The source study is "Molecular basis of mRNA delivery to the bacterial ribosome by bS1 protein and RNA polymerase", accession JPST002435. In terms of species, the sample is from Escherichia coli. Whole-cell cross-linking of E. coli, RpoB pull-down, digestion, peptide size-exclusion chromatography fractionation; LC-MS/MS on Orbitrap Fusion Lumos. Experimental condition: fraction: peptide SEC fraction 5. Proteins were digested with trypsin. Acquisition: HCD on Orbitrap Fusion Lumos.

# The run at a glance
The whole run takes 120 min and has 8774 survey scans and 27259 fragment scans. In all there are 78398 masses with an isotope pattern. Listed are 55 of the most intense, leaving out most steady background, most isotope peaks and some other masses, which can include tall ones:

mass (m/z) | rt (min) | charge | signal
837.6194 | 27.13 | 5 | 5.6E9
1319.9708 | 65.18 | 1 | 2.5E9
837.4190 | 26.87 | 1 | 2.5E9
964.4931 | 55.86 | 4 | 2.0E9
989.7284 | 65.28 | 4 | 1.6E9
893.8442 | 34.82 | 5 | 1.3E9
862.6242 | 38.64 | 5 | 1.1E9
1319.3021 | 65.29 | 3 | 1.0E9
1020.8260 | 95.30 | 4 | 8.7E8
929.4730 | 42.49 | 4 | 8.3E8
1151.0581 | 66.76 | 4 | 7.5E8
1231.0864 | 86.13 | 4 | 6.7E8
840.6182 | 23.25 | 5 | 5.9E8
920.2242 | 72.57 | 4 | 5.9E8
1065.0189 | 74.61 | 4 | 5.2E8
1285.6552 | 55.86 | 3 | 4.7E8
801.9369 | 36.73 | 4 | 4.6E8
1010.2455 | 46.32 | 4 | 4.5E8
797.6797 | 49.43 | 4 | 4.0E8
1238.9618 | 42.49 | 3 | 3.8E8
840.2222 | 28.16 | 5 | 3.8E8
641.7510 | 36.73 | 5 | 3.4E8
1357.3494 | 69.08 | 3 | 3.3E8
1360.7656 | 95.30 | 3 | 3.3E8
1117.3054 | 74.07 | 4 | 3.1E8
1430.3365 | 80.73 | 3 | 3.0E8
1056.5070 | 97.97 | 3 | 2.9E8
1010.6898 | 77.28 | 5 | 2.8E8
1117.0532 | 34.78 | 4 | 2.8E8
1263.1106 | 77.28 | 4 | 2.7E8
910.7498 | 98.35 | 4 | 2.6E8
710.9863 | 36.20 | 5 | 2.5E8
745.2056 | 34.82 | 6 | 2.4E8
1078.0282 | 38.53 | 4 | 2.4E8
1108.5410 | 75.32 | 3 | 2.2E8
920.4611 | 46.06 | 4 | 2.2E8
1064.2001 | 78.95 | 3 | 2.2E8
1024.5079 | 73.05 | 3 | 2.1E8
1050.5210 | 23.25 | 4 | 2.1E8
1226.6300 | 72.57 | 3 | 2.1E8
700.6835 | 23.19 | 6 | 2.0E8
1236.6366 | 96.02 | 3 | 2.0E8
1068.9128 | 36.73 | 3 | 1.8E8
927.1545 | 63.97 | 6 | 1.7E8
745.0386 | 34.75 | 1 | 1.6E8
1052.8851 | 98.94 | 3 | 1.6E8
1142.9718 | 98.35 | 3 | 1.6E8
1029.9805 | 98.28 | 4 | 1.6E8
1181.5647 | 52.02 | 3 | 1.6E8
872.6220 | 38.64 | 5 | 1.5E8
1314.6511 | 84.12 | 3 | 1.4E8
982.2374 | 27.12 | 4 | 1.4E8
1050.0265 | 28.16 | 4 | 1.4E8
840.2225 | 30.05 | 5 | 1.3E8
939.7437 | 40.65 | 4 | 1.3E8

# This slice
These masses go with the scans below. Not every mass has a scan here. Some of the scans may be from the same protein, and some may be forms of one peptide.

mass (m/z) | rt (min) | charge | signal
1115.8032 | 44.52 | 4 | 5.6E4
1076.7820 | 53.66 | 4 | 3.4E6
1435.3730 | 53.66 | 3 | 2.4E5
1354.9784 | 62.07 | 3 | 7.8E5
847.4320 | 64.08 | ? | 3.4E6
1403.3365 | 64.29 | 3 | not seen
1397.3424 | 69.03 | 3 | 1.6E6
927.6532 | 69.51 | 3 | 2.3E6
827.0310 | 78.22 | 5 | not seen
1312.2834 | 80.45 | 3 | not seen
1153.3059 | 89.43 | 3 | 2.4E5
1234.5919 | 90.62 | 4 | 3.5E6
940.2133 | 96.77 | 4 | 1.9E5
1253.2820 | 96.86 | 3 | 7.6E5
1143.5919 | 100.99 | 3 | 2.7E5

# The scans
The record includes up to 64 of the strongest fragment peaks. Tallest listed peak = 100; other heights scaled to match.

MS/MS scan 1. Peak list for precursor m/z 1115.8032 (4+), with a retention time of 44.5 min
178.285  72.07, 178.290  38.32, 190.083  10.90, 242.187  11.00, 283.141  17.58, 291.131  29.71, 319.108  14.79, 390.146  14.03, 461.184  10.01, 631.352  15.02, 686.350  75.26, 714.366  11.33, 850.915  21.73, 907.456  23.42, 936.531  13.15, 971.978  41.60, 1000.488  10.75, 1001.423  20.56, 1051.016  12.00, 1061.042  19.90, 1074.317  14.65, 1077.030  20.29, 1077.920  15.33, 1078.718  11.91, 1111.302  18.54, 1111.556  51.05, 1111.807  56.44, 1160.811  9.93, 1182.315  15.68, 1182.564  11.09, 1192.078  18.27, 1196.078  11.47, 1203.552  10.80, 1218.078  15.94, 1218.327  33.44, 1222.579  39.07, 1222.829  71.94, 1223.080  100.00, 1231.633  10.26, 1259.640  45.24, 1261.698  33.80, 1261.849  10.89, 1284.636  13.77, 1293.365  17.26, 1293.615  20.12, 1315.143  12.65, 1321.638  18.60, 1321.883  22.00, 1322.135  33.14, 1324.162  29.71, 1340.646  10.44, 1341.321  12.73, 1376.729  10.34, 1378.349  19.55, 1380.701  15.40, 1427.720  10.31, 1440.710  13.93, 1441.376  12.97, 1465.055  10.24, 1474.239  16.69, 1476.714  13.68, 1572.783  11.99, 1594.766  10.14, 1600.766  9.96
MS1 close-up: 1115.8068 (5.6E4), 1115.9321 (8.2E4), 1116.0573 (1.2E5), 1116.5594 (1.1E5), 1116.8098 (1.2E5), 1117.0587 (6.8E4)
Peaks accounted for: 936.531 (y8) | 1261.698 (y11 +PLD) | 631.352 (y11++) | 1376.729 (y12 +D) | 1259.640 (y22++) | 1324.162 (y23++ +E) | 1380.701 (y24++ +L) | 1427.720 (b12) | 714.366 (b12++) | 850.915 (b15++ +SGE) | 907.456 (b16++ +L) | 971.978 (b17++ +E) | 1000.488 (b18++ +G) | 1051.016 (b19++ +T) | 1111.302 (precursor-H2O++++) | 1111.556 (precursor-NH3++++) | 1111.807 (precursor-NH3++++ iso1)
Top hit: KSYPQHTIITEESGELEGTDQDVQWVIDPLDGTTNFIKR
Chance of being right: 0.60
Lower-ranked matches: other, 0.40
From: Nus factor SuhB (suhB, P0ADG6), if the peptide is right

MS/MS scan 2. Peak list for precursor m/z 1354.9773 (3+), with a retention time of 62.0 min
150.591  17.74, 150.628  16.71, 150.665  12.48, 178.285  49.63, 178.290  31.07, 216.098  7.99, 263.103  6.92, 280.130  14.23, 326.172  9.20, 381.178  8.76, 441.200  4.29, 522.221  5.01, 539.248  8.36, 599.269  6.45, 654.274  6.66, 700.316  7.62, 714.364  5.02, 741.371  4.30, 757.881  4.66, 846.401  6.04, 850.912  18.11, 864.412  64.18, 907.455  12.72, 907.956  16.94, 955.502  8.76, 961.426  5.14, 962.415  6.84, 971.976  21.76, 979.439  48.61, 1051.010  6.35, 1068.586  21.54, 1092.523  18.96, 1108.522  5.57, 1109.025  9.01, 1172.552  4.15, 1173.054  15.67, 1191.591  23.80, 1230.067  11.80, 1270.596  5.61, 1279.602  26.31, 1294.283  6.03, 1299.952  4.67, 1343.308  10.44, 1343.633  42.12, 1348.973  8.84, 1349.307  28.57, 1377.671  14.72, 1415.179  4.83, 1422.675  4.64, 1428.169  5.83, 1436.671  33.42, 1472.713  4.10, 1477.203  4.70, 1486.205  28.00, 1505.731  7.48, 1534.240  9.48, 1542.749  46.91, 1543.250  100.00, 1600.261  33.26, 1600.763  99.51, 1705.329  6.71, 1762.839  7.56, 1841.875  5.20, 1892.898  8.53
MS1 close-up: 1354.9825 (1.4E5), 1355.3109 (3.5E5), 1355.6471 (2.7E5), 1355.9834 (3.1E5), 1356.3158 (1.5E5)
Peaks accounted for: 280.130 (y2 +NF) | 381.178 (y3 +T) | 539.248 (y5 +GT) | 654.274 (y6 +D) | 864.412 (y8 +PL) | 979.439 (y9 +D) | 1092.523 (y10 +I) | 1191.591 (y11 +V) | 1377.671 (y12 +W) | 1505.731 (y13 +Q) | 741.371 (b6) | 955.502 (b8 +TI) | 1068.586 (b9 +I) | 714.364 (b12++ +TEE) | 757.881 (b13++ +S) | 850.912 (b15++ +GE) | 907.455 (b16++ +L) | 971.976 (b17++ +E) | 1051.010 (b19++ +GT) | 1108.522 (b20++ +D) | 1172.552 (b21++ +Q) | 1230.067 (b22++ +D) | 1279.602 (b23++ +V) | 1343.633 (b24++ +Q) | 1436.671 (b25++ +W) | 1486.205 (b26++ +V) | 1542.749 (b27++ +I) | 1600.261 (b28++ +D) | 1705.329 (b30++ +PL) | 1762.839 (b31++ +D) | 1841.875 (b33++ +GT) | 263.103 (y2-NH3) | 522.221 (y5-NH3) | 846.401 (y8-H2O) | 961.426 (y9-H2O) | 962.415 (y9-NH3) | 1270.596 (b23-H2O++) | 1428.169 (b25-NH3++) | 1477.203 (b26-H2O++) | 1534.240 (b27-NH3++) | 1348.973 (precursor-H2O+++) | 1349.307 (precursor-NH3+++) | 216.098 (int. TN) | 326.172 (int. IDP) | 441.200 (int. DPLD) | 907.956 (b16++ iso1) | 1109.025 (b20++ iso1) | 1543.250 (b27++ iso1) | 1600.763 (b28++ iso1)
Top hit: KSYPQHTIITEESGELEGTDQDVQWVIDPLDGTTNF
Chance of being right: 0.99
From: Nus factor SuhB (suhB, P0ADG6)

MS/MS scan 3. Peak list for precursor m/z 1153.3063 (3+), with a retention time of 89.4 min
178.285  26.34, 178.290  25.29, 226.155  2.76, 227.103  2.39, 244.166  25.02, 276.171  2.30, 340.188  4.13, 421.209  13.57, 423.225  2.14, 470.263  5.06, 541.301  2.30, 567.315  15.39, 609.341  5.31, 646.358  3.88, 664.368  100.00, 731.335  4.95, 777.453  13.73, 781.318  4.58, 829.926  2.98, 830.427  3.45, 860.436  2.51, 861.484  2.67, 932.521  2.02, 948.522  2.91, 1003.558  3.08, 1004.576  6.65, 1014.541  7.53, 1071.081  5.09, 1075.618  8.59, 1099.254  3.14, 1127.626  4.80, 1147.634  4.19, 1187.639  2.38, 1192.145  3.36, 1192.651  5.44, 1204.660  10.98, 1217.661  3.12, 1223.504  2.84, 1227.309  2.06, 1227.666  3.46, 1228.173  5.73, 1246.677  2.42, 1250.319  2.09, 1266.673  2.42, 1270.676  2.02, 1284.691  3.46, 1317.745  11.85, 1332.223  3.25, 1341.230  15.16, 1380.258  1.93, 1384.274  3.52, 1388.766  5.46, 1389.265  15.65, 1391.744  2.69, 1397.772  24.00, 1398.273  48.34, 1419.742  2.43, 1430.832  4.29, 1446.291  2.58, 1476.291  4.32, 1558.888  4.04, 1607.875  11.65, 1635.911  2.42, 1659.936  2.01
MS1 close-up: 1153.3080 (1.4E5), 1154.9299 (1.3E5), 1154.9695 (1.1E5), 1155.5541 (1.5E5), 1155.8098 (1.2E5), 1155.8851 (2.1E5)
Peaks accounted for: 244.166 (y2 +PK) | 470.263 (y4 +PE) | 567.315 (y5 +P) | 664.368 (y6 +P) | 777.453 (y7 +L) | 1004.576 (y9 +NL) | 1075.618 (y10 +A) | 1204.660 (y11 +E) | 1317.745 (y12 +L) | 1430.832 (y13 +I) | 1558.888 (y15 +GA) | 1659.936 (y16 +T) | 276.171 (b2 +FK) | 609.341 (b5 +YGL) | 948.522 (b8 +PEI) | 1635.911 (b15) | 1014.541 (b19++) | 1071.081 (b20++ +I) | 1127.626 (b21++ +L) | 1192.145 (b22++ +E) | 1227.666 (b23++ +A) | 1284.691 (b24++ +N) | 1341.230 (b25++ +L) | 1397.772 (b26++ +L) | 1446.291 (b27++ +P) | 1607.875 (b30++ +PPE) | 226.155 (y2-H2O) | 646.358 (y6-H2O) | 1187.639 (y11-NH3) | 1003.558 (y19-NH3++) | 1217.661 (b11-H2O) | 1332.223 (b25-H2O++) | 1388.766 (b26-H2O++) | 1389.265 (b26-NH3++) | 1147.634 (precursor-NH3+++) | 227.103 (int. PE) | 340.188 (int. LPE) | 421.209 (int. PPPE) | 1192.651 (b22++ iso1) | 1228.173 (b23++ iso1) | 1398.273 (b26++ iso1)
Top hit: FKYGLPEITVSSLSLYTGAILEANLLPPPEPK
Chance of being right: 0.99
From: Phosphoenolpyruvate carboxylase (ppc, Q8X743)

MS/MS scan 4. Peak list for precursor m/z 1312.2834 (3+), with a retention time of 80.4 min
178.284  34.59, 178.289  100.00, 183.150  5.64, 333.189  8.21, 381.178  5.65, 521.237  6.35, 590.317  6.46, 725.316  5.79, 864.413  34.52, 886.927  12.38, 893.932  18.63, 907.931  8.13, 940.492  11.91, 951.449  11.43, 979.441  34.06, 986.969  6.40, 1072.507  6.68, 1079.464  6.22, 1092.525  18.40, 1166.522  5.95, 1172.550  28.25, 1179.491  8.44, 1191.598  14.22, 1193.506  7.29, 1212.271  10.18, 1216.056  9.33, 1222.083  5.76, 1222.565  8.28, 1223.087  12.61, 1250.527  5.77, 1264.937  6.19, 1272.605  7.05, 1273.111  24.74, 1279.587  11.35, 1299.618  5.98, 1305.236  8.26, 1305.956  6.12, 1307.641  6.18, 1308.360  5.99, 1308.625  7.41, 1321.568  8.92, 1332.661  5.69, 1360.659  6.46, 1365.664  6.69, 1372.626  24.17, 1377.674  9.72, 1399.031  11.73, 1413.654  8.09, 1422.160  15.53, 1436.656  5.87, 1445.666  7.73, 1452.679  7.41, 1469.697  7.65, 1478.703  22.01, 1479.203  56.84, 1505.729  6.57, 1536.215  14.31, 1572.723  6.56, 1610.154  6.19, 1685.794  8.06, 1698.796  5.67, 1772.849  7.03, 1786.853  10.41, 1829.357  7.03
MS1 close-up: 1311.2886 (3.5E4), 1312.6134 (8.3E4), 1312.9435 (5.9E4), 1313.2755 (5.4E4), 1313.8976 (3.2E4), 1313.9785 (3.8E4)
Against scan 2, this peptide measures about 128.08 Da lighter. Recurring here: scan 2's y3, y8, y9, y10, y11, y12 and y13. Moved by the same mass, divided by the ion's charge: that scan's b9 to 940.492 (b8 here), b17++ to 907.931 (b16++ here), b19++ to 986.969 (b18++ here), b24++ to 1279.587 (b23++ here), b25++ to 1372.626 (b24++ here).
Peaks accounted for: 381.178 (y3 +TNF) | 864.413 (y8) | 979.441 (y9 +D) | 1092.525 (y10 +I) | 1191.598 (y11 +V) | 1377.674 (y12 +W) | 1505.729 (y13 +Q) | 940.492 (b8) | 1299.618 (b11 +TEE) | 1572.723 (b14 +SGE) | 1685.794 (b15 +L) | 907.931 (b16++ +E) | 986.969 (b18++ +GT) | 1279.587 (b23++) | 1372.626 (b24++ +W) | 1422.160 (b25++ +V) | 1478.703 (b26++ +I) | 1536.215 (b27++ +D) | 1698.796 (b30++ +PLD) | 521.237 (y5-H2O) | 1360.659 (y12-NH3) | 1413.654 (b25-NH3++) | 1469.697 (b26-H2O++) | 1479.203 (b26++ iso1)
Top hit: SYPQHTIITEESGELEGTDQDVQWVIDPLDGTTNF
Chance of being right: 0.90
From: Nus factor SuhB (suhB, P0ADG6)

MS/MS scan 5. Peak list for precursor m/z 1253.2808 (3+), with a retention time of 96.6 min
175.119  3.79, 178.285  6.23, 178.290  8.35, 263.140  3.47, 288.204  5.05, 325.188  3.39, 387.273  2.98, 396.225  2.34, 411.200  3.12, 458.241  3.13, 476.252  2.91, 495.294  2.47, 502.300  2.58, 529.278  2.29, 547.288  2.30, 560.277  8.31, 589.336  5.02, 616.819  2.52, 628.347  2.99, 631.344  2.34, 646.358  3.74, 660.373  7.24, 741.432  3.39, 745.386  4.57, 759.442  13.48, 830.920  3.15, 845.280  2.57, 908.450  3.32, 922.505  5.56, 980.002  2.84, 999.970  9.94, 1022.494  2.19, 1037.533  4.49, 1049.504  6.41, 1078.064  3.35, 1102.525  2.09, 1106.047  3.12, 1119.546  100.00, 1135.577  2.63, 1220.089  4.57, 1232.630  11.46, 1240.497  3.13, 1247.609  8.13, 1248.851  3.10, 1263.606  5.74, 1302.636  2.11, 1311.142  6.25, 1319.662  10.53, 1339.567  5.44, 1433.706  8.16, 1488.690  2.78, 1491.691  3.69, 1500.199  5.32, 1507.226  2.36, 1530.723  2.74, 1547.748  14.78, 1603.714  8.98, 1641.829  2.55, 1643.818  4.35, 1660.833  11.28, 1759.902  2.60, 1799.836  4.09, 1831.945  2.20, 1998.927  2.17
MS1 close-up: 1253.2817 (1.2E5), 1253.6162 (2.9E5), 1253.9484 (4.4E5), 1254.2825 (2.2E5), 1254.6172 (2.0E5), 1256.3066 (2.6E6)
Peaks accounted for: 175.119 (y1 +R) | 288.204 (y2 +L) | 387.273 (y3 +V) | 502.300 (y4 +D) | 631.344 (y5 +E) | 745.386 (y6 +N) | 908.450 (y7 +Y) | 1022.494 (y8 +N) | 1119.546 (y9 +P) | 560.277 (y9++) | 1232.630 (y10 +L) | 616.819 (y10++) | 1319.662 (y11 +S) | 1433.706 (y12 +N) | 1547.748 (y13 +N) | 1660.833 (y14 +I) | 830.920 (y14++) | 1759.902 (y15 +V) | 980.002 (y17++ +QA) | 1078.064 (y19++ +PV) | 1135.577 (y20++ +D) | 1500.199 (y26++) | 476.252 (b5) | 589.336 (b6 +L) | 660.373 (b7 +A) | 759.442 (b8 +V) | 922.505 (b9 +Y) | 1037.533 (b10 +D) | 1488.690 (b14) | 1603.714 (b15 +D) | 1799.836 (b17 +PV) | 1998.927 (b19 +QA) | 1102.525 (y9-NH3) | 1302.636 (y11-NH3) | 1530.723 (y13-NH3) | 1643.818 (y14-NH3) | 1491.691 (y26-NH3++) | 458.241 (b5-H2O) | 741.432 (b8-H2O) | 1247.609 (precursor-NH3+++) | 263.140 (int. VY) | 325.188 (int. PVQ) | 396.225 (int. PVQA) | 495.294 (int. PVQAV)
Top hit: AGISFLAVYDGSC[Carbamidomethyl]FDPVQAVINNSLPNYNEDVLR
Chance of being right: 0.99
From: Asparagine--tRNA ligase (asnS, P58694)

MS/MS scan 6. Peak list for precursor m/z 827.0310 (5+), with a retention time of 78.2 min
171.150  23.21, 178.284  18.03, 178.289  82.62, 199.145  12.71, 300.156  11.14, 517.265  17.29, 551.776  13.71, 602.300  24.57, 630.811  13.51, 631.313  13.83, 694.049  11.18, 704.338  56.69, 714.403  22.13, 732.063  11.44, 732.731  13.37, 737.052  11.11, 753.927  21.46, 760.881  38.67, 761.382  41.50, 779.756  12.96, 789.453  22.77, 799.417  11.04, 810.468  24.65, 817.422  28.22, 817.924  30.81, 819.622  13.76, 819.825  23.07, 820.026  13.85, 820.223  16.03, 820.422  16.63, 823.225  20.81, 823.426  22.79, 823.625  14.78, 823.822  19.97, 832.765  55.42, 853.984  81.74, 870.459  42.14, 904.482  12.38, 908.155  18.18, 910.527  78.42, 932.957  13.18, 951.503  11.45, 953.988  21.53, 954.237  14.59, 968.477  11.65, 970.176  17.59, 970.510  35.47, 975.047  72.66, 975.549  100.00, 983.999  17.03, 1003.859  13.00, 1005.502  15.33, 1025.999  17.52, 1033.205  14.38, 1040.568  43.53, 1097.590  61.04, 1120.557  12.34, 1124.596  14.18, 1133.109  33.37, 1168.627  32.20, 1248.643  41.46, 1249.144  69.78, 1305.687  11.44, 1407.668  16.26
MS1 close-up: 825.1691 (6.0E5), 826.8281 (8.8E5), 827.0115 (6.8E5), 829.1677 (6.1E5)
Peaks accounted for: 517.265 (y9++) | 631.313 (y11++ +ID) | 968.477 (b10) | 1124.596 (b11 +R) | 753.927 (b14++ +RIL) | 810.468 (b15++ +L) | 853.984 (b16++ +S)
Top hit: GFGHTLGNALRRILLSSMPGC[Carbamidomethyl]AVTEVEIDGVLHEYSTK as its M+3 isotope
Chance of being right: 0.60
Lower-ranked matches: other, 0.40
From: DNA-directed RNA polymerase subunit alpha (rpoA, P0A7Z6), if the peptide is right

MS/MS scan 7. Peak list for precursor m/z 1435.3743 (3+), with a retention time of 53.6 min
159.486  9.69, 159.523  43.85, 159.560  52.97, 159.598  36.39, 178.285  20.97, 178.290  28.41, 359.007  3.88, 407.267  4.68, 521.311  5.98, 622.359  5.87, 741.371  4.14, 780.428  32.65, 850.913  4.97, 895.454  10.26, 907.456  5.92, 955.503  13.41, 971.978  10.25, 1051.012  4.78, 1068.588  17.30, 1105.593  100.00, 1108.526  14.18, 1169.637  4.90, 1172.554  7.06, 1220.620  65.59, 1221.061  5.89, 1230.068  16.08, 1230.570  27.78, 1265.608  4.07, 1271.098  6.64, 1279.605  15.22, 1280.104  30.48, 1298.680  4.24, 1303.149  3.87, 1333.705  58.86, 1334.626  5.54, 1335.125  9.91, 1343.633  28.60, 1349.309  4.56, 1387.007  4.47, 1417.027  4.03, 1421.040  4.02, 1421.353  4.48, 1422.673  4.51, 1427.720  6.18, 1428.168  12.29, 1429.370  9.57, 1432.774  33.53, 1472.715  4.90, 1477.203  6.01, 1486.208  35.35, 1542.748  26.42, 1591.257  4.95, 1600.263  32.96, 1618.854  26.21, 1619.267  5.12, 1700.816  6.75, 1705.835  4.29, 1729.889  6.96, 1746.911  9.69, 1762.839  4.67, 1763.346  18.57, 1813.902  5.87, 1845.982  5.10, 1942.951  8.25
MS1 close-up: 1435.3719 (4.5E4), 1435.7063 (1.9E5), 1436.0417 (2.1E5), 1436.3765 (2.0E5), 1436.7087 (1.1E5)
Relative to scan 2, the neutral mass is about 241.19 Da heavier. The peaks in common include scan 2's b21++, b22++, b23++, b24++, b26++, b27++, b28++ and b31++. Shifted by that mass: that scan's y2 to 521.311 (y4 here), y3 to 622.359 (y5 here), y5 to 780.428 (y7 here), y6 to 895.454 (y8 here), y8 to 1105.593 (y10 here).
Peaks accounted for: 407.267 (y3 +FIK) | 521.311 (y4 +N) | 622.359 (y5 +T) | 780.428 (y7 +GT) | 895.454 (y8 +D) | 1105.593 (y10 +PL) | 1220.620 (y11 +D) | 1333.705 (y12 +I) | 1432.774 (y13 +V) | 1618.854 (y14 +W) | 1746.911 (y15 +Q) | 1845.982 (y16 +V) | 741.371 (b6) | 955.503 (b8 +TI) | 1068.588 (b9 +I) | 1169.637 (b10 +T) | 1298.680 (b11 +E) | 1427.720 (b12 +E) | 1700.816 (b15 +SGE) | 850.913 (b15++) | 1813.902 (b16 +L) | 907.456 (b16++) | 1942.951 (b17 +E) | 971.978 (b17++) | 1051.012 (b19++ +GT) | 1108.526 (b20++ +D) | 1172.554 (b21++ +Q) | 1230.068 (b22++ +D) | 1279.605 (b23++ +V) | 1343.633 (b24++ +Q) | 1486.208 (b26++ +WV) | 1542.748 (b27++ +I) | 1600.263 (b28++ +D) | 1762.839 (b31++ +PLD) | 1729.889 (y15-NH3) | 1221.061 (b22-H2O++) | 1271.098 (b23-NH3++) | 1334.626 (b24-H2O++) | 1335.125 (b24-NH3++) | 1428.168 (b25-NH3++) | 1477.203 (b26-H2O++) | 1591.257 (b28-H2O++) | 1429.370 (precursor-H2O+++) | 1230.570 (b22++ iso1) | 1280.104 (b23++ iso1) | 1763.346 (b31++ iso1)
Top hit: KSYPQHTIITEESGELEGTDQDVQWVIDPLDGTTNFIK
Chance of being right: 0.99
From: Nus factor SuhB (suhB, P0ADG6)

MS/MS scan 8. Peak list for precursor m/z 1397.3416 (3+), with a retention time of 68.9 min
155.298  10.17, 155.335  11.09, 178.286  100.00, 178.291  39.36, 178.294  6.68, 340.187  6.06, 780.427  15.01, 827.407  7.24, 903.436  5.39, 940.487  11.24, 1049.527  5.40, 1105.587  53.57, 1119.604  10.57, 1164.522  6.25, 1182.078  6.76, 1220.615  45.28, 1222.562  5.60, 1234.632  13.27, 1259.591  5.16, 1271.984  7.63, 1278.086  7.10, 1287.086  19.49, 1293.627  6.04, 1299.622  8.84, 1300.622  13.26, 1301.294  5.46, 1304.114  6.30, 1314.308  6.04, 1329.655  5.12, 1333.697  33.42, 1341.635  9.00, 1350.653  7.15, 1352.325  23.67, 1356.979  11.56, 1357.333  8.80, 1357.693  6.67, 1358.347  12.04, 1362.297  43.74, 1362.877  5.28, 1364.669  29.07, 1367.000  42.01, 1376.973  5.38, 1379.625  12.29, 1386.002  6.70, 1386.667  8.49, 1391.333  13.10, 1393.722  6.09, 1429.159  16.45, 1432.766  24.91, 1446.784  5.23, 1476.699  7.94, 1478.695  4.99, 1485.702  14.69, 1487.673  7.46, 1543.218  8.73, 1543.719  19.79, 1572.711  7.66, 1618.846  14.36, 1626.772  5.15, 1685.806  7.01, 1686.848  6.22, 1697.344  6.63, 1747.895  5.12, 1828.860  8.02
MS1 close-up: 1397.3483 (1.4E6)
Peaks accounted for: 780.427 (y7) | 1105.587 (y10 +PLD) | 1220.615 (y11 +D) | 1333.697 (y12 +I) | 1432.766 (y13 +V) | 1618.846 (y14 +W) | 827.407 (b7) | 940.487 (b8 +I) | 1299.622 (b11 +TEE) | 1572.711 (b14 +SGE) | 1685.806 (b15 +L) | 1828.860 (b16 +E[Methyl]) | 1222.562 (b22++) | 1379.625 (b24++ +QW) | 1429.159 (b25++ +V) | 1485.702 (b26++ +I) | 1543.218 (b27++ +D) | 1476.699 (b26-H2O++) | 1391.333 (precursor-H2O+++) | 1300.622 (b11 iso1) | 1543.719 (b27++ iso1)
Top hit: SYPQHTIITEESGELE[Methyl]GTDQDVQWVIDPLDGTTNFIK
Chance of being right: 0.35
Lower-ranked matches: other, 0.65
From: Nus factor SuhB (suhB, P0ADG6), if the peptide is right

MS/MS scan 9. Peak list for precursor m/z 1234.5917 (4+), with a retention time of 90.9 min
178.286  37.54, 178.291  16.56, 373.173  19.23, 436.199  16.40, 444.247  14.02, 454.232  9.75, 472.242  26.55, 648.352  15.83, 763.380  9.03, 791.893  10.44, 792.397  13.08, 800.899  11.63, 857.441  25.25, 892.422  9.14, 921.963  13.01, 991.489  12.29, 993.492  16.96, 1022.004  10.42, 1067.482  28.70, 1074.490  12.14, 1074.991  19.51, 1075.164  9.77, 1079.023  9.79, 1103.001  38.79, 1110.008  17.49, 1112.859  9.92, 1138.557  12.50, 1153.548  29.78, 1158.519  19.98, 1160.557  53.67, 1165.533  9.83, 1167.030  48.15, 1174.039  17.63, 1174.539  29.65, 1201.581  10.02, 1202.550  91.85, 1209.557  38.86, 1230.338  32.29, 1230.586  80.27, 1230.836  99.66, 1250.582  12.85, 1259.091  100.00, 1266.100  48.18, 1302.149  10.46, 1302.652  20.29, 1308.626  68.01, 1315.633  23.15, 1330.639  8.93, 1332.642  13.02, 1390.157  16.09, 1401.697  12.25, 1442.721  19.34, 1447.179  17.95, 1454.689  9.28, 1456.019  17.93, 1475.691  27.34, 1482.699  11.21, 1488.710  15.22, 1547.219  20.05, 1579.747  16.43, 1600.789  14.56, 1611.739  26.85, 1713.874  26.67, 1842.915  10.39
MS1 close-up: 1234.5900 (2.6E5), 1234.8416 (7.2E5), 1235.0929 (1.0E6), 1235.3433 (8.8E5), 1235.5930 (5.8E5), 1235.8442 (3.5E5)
Peaks accounted for: no assignments
Top hit: no confident match

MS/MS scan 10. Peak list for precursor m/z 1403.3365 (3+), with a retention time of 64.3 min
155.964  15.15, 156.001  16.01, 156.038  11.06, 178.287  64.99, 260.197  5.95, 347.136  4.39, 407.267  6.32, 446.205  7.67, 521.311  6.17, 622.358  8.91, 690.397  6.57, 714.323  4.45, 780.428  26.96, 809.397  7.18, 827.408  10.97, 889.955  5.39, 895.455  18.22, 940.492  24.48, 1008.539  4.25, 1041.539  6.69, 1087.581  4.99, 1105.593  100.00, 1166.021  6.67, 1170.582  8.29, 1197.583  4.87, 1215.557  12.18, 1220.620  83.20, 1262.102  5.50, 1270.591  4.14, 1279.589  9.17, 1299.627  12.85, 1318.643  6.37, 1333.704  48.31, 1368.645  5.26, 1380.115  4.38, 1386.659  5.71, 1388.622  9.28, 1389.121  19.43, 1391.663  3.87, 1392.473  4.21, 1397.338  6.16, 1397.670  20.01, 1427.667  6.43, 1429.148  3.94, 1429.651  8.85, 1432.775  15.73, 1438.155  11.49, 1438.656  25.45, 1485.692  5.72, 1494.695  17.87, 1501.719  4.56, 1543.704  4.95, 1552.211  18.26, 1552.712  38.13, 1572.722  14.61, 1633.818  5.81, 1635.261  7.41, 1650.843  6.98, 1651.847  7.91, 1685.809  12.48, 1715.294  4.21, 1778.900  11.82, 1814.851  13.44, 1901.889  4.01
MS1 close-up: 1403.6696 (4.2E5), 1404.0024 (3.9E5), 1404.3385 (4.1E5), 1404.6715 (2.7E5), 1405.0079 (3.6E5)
Relative to scan 7, the neutral mass is about 96.11 Da lighter. Recurring here: that scan's y4, y5, y7, y8, y10, y11, y12 and y13. Shifted by that mass, divided by the ion's charge: that scan's b26++ to 1438.155 (b25++ here), b27++ to 1494.695 (b26++ here), b28++ to 1552.211 (b27++ here).
Peaks accounted for: 260.197 (y2 +IK) | 407.267 (y3 +F) | 521.311 (y4 +N) | 622.358 (y5 +T) | 780.428 (y7 +GT) | 895.455 (y8 +D) | 1008.539 (y9 +L) | 1105.593 (y10 +P) | 1220.620 (y11 +D) | 1333.704 (y12 +I) | 1432.775 (y13 +V) | 1650.843 (y14 +W[Dioxidation]) | 1778.900 (y15 +Q) | 889.955 (y15++) | 1197.583 (y21++) | 1262.102 (y22++ +E) | 1318.643 (y23++ +L) | 714.323 (b6) | 827.408 (b7 +I) | 940.492 (b8 +I) | 1041.539 (b9 +T) | 1170.582 (b10 +E) | 1299.627 (b11 +E) | 1386.659 (b12 +S) | 1572.722 (b14 +GE) | 1685.809 (b15 +L) | 1814.851 (b16 +E) | 1166.021 (b21++) | 1215.557 (b22++ +V) | 1279.589 (b23++ +Q) | 1388.622 (b24++ +W[Dioxidation]) | 1438.155 (b25++ +V) | 1494.695 (b26++ +I) | 1552.211 (b27++ +D) | 1087.581 (y10-H2O) | 1633.818 (y14-NH3) | 809.397 (b7-H2O) | 1368.645 (b12-H2O) | 1270.591 (b23-H2O++) | 1380.115 (b24-NH3++) | 1429.148 (b25-H2O++) | 1429.651 (b25-NH3++) | 1485.692 (b26-H2O++) | 1543.704 (b27-NH3++) | 1397.338 (precursor-H2O+++) | 1397.670 (precursor-NH3+++) | 347.136 (int. QW[Dioxidation]) | 446.205 (int. VQW[Dioxidation]) | 690.397 (int. PQHTII) | 1389.121 (b24++ iso1) | 1438.656 (b25++ iso1) | 1552.712 (b27++ iso1) | 1651.847 (y14 iso1)
Top hit: SYPQHTIITEESGELEGTDQDVQW[Dioxidation]VIDPLDGTTNFIK
Chance of being right: 0.90
From: Nus factor SuhB (suhB, P0ADG6)

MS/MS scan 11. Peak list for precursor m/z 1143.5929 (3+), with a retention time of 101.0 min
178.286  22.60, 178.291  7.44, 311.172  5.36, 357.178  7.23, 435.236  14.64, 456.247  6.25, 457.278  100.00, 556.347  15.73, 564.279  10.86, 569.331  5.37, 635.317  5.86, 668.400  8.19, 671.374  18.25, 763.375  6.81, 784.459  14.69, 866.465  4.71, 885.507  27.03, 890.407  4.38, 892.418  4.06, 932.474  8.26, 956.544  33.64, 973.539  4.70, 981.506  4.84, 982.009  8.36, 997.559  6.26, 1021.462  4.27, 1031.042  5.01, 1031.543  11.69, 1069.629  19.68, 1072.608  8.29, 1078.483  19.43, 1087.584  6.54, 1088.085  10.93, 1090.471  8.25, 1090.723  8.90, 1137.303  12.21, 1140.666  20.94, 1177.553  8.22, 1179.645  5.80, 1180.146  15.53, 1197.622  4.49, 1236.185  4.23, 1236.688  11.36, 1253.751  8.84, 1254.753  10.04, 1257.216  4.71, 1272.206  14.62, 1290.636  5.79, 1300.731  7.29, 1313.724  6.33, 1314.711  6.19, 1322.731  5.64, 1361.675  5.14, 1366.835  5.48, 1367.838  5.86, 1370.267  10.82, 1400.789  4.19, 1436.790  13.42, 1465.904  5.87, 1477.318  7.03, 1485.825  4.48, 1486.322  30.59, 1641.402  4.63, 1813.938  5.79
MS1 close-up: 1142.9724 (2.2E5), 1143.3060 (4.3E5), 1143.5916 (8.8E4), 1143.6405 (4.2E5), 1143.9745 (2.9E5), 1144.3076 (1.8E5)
Peaks accounted for: 435.236 (y3 +PYR) | 564.279 (y4 +E) | 635.317 (y5 +A) | 763.375 (y7 +GA) | 892.418 (y8 +E) | 1021.462 (y9 +E) | 1078.483 (y10 +G) | 1177.553 (y11 +V) | 1290.636 (y12 +L) | 1361.675 (y13 +A) | 1813.938 (y17) | 357.178 (b3 +DIQ) | 456.247 (b4 +V) | 569.331 (b5 +L) | 668.400 (b6 +V) | 997.559 (b9 +SEL) | 1314.711 (b12 +SMV) | 866.465 (b8-H2O) | 1197.622 (b11-H2O)
Top hit: DIQVLVSELSMVEATPELLALVGEEGAAEPYR
Chance of being right: 0.99
From: Phosphoenolpyruvate carboxylase (ppc, Q8X743)

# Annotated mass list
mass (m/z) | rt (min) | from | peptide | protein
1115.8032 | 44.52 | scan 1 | KSYPQHTIITEESGELEGTDQDVQWVIDPLDGTTNFIKR (uncertain) | suhB, if the peptide is right
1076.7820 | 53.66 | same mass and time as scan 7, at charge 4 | KSYPQHTIITEESGELEGTDQDVQWVIDPLDGTTNFIK | suhB
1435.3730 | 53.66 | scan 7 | KSYPQHTIITEESGELEGTDQDVQWVIDPLDGTTNFIK | suhB
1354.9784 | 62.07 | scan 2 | KSYPQHTIITEESGELEGTDQDVQWVIDPLDGTTNF | suhB
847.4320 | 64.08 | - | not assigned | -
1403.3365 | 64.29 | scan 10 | SYPQHTIITEESGELEGTDQDVQW[Dioxidation]VIDPLDGTTNFIK | suhB
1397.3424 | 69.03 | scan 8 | SYPQHTIITEESGELE[Methyl]GTDQDVQWVIDPLDGTTNFIK (only a guess) | suhB, if the peptide is right
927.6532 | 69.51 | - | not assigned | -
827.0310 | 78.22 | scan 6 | GFGHTLGNALRRILLSSMPGC[Carbamidomethyl]AVTEVEIDGVLHEYSTK as its M+3 isotope (uncertain) | rpoA, if the peptide is right
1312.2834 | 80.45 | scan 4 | SYPQHTIITEESGELEGTDQDVQWVIDPLDGTTNF | suhB
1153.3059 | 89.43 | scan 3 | FKYGLPEITVSSLSLYTGAILEANLLPPPEPK | ppc
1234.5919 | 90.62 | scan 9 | not assigned | -
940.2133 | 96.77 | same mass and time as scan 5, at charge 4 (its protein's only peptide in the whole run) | AGISFLAVYDGSC[Carbamidomethyl]FDPVQAVINNSLPNYNEDVLR | asnS (rests on one peptide)
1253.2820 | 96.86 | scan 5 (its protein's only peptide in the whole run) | AGISFLAVYDGSC[Carbamidomethyl]FDPVQAVINNSLPNYNEDVLR | asnS (rests on one peptide)
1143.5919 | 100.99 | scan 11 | DIQVLVSELSMVEATPELLALVGEEGAAEPYR | ppc

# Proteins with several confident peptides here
- Scans 2, 4, 7 and 10: 4 peptides of Nus factor SuhB (suhB, P0ADG6). These scans cover residues 57-94 of its 267 residues. Scans 1 and 8 may belong here too.
- Scans 3 and 11: 2 peptides of Phosphoenolpyruvate carboxylase (ppc, Q8X743). These scans cover residues 282-313 and 619-650 of its 883 residues.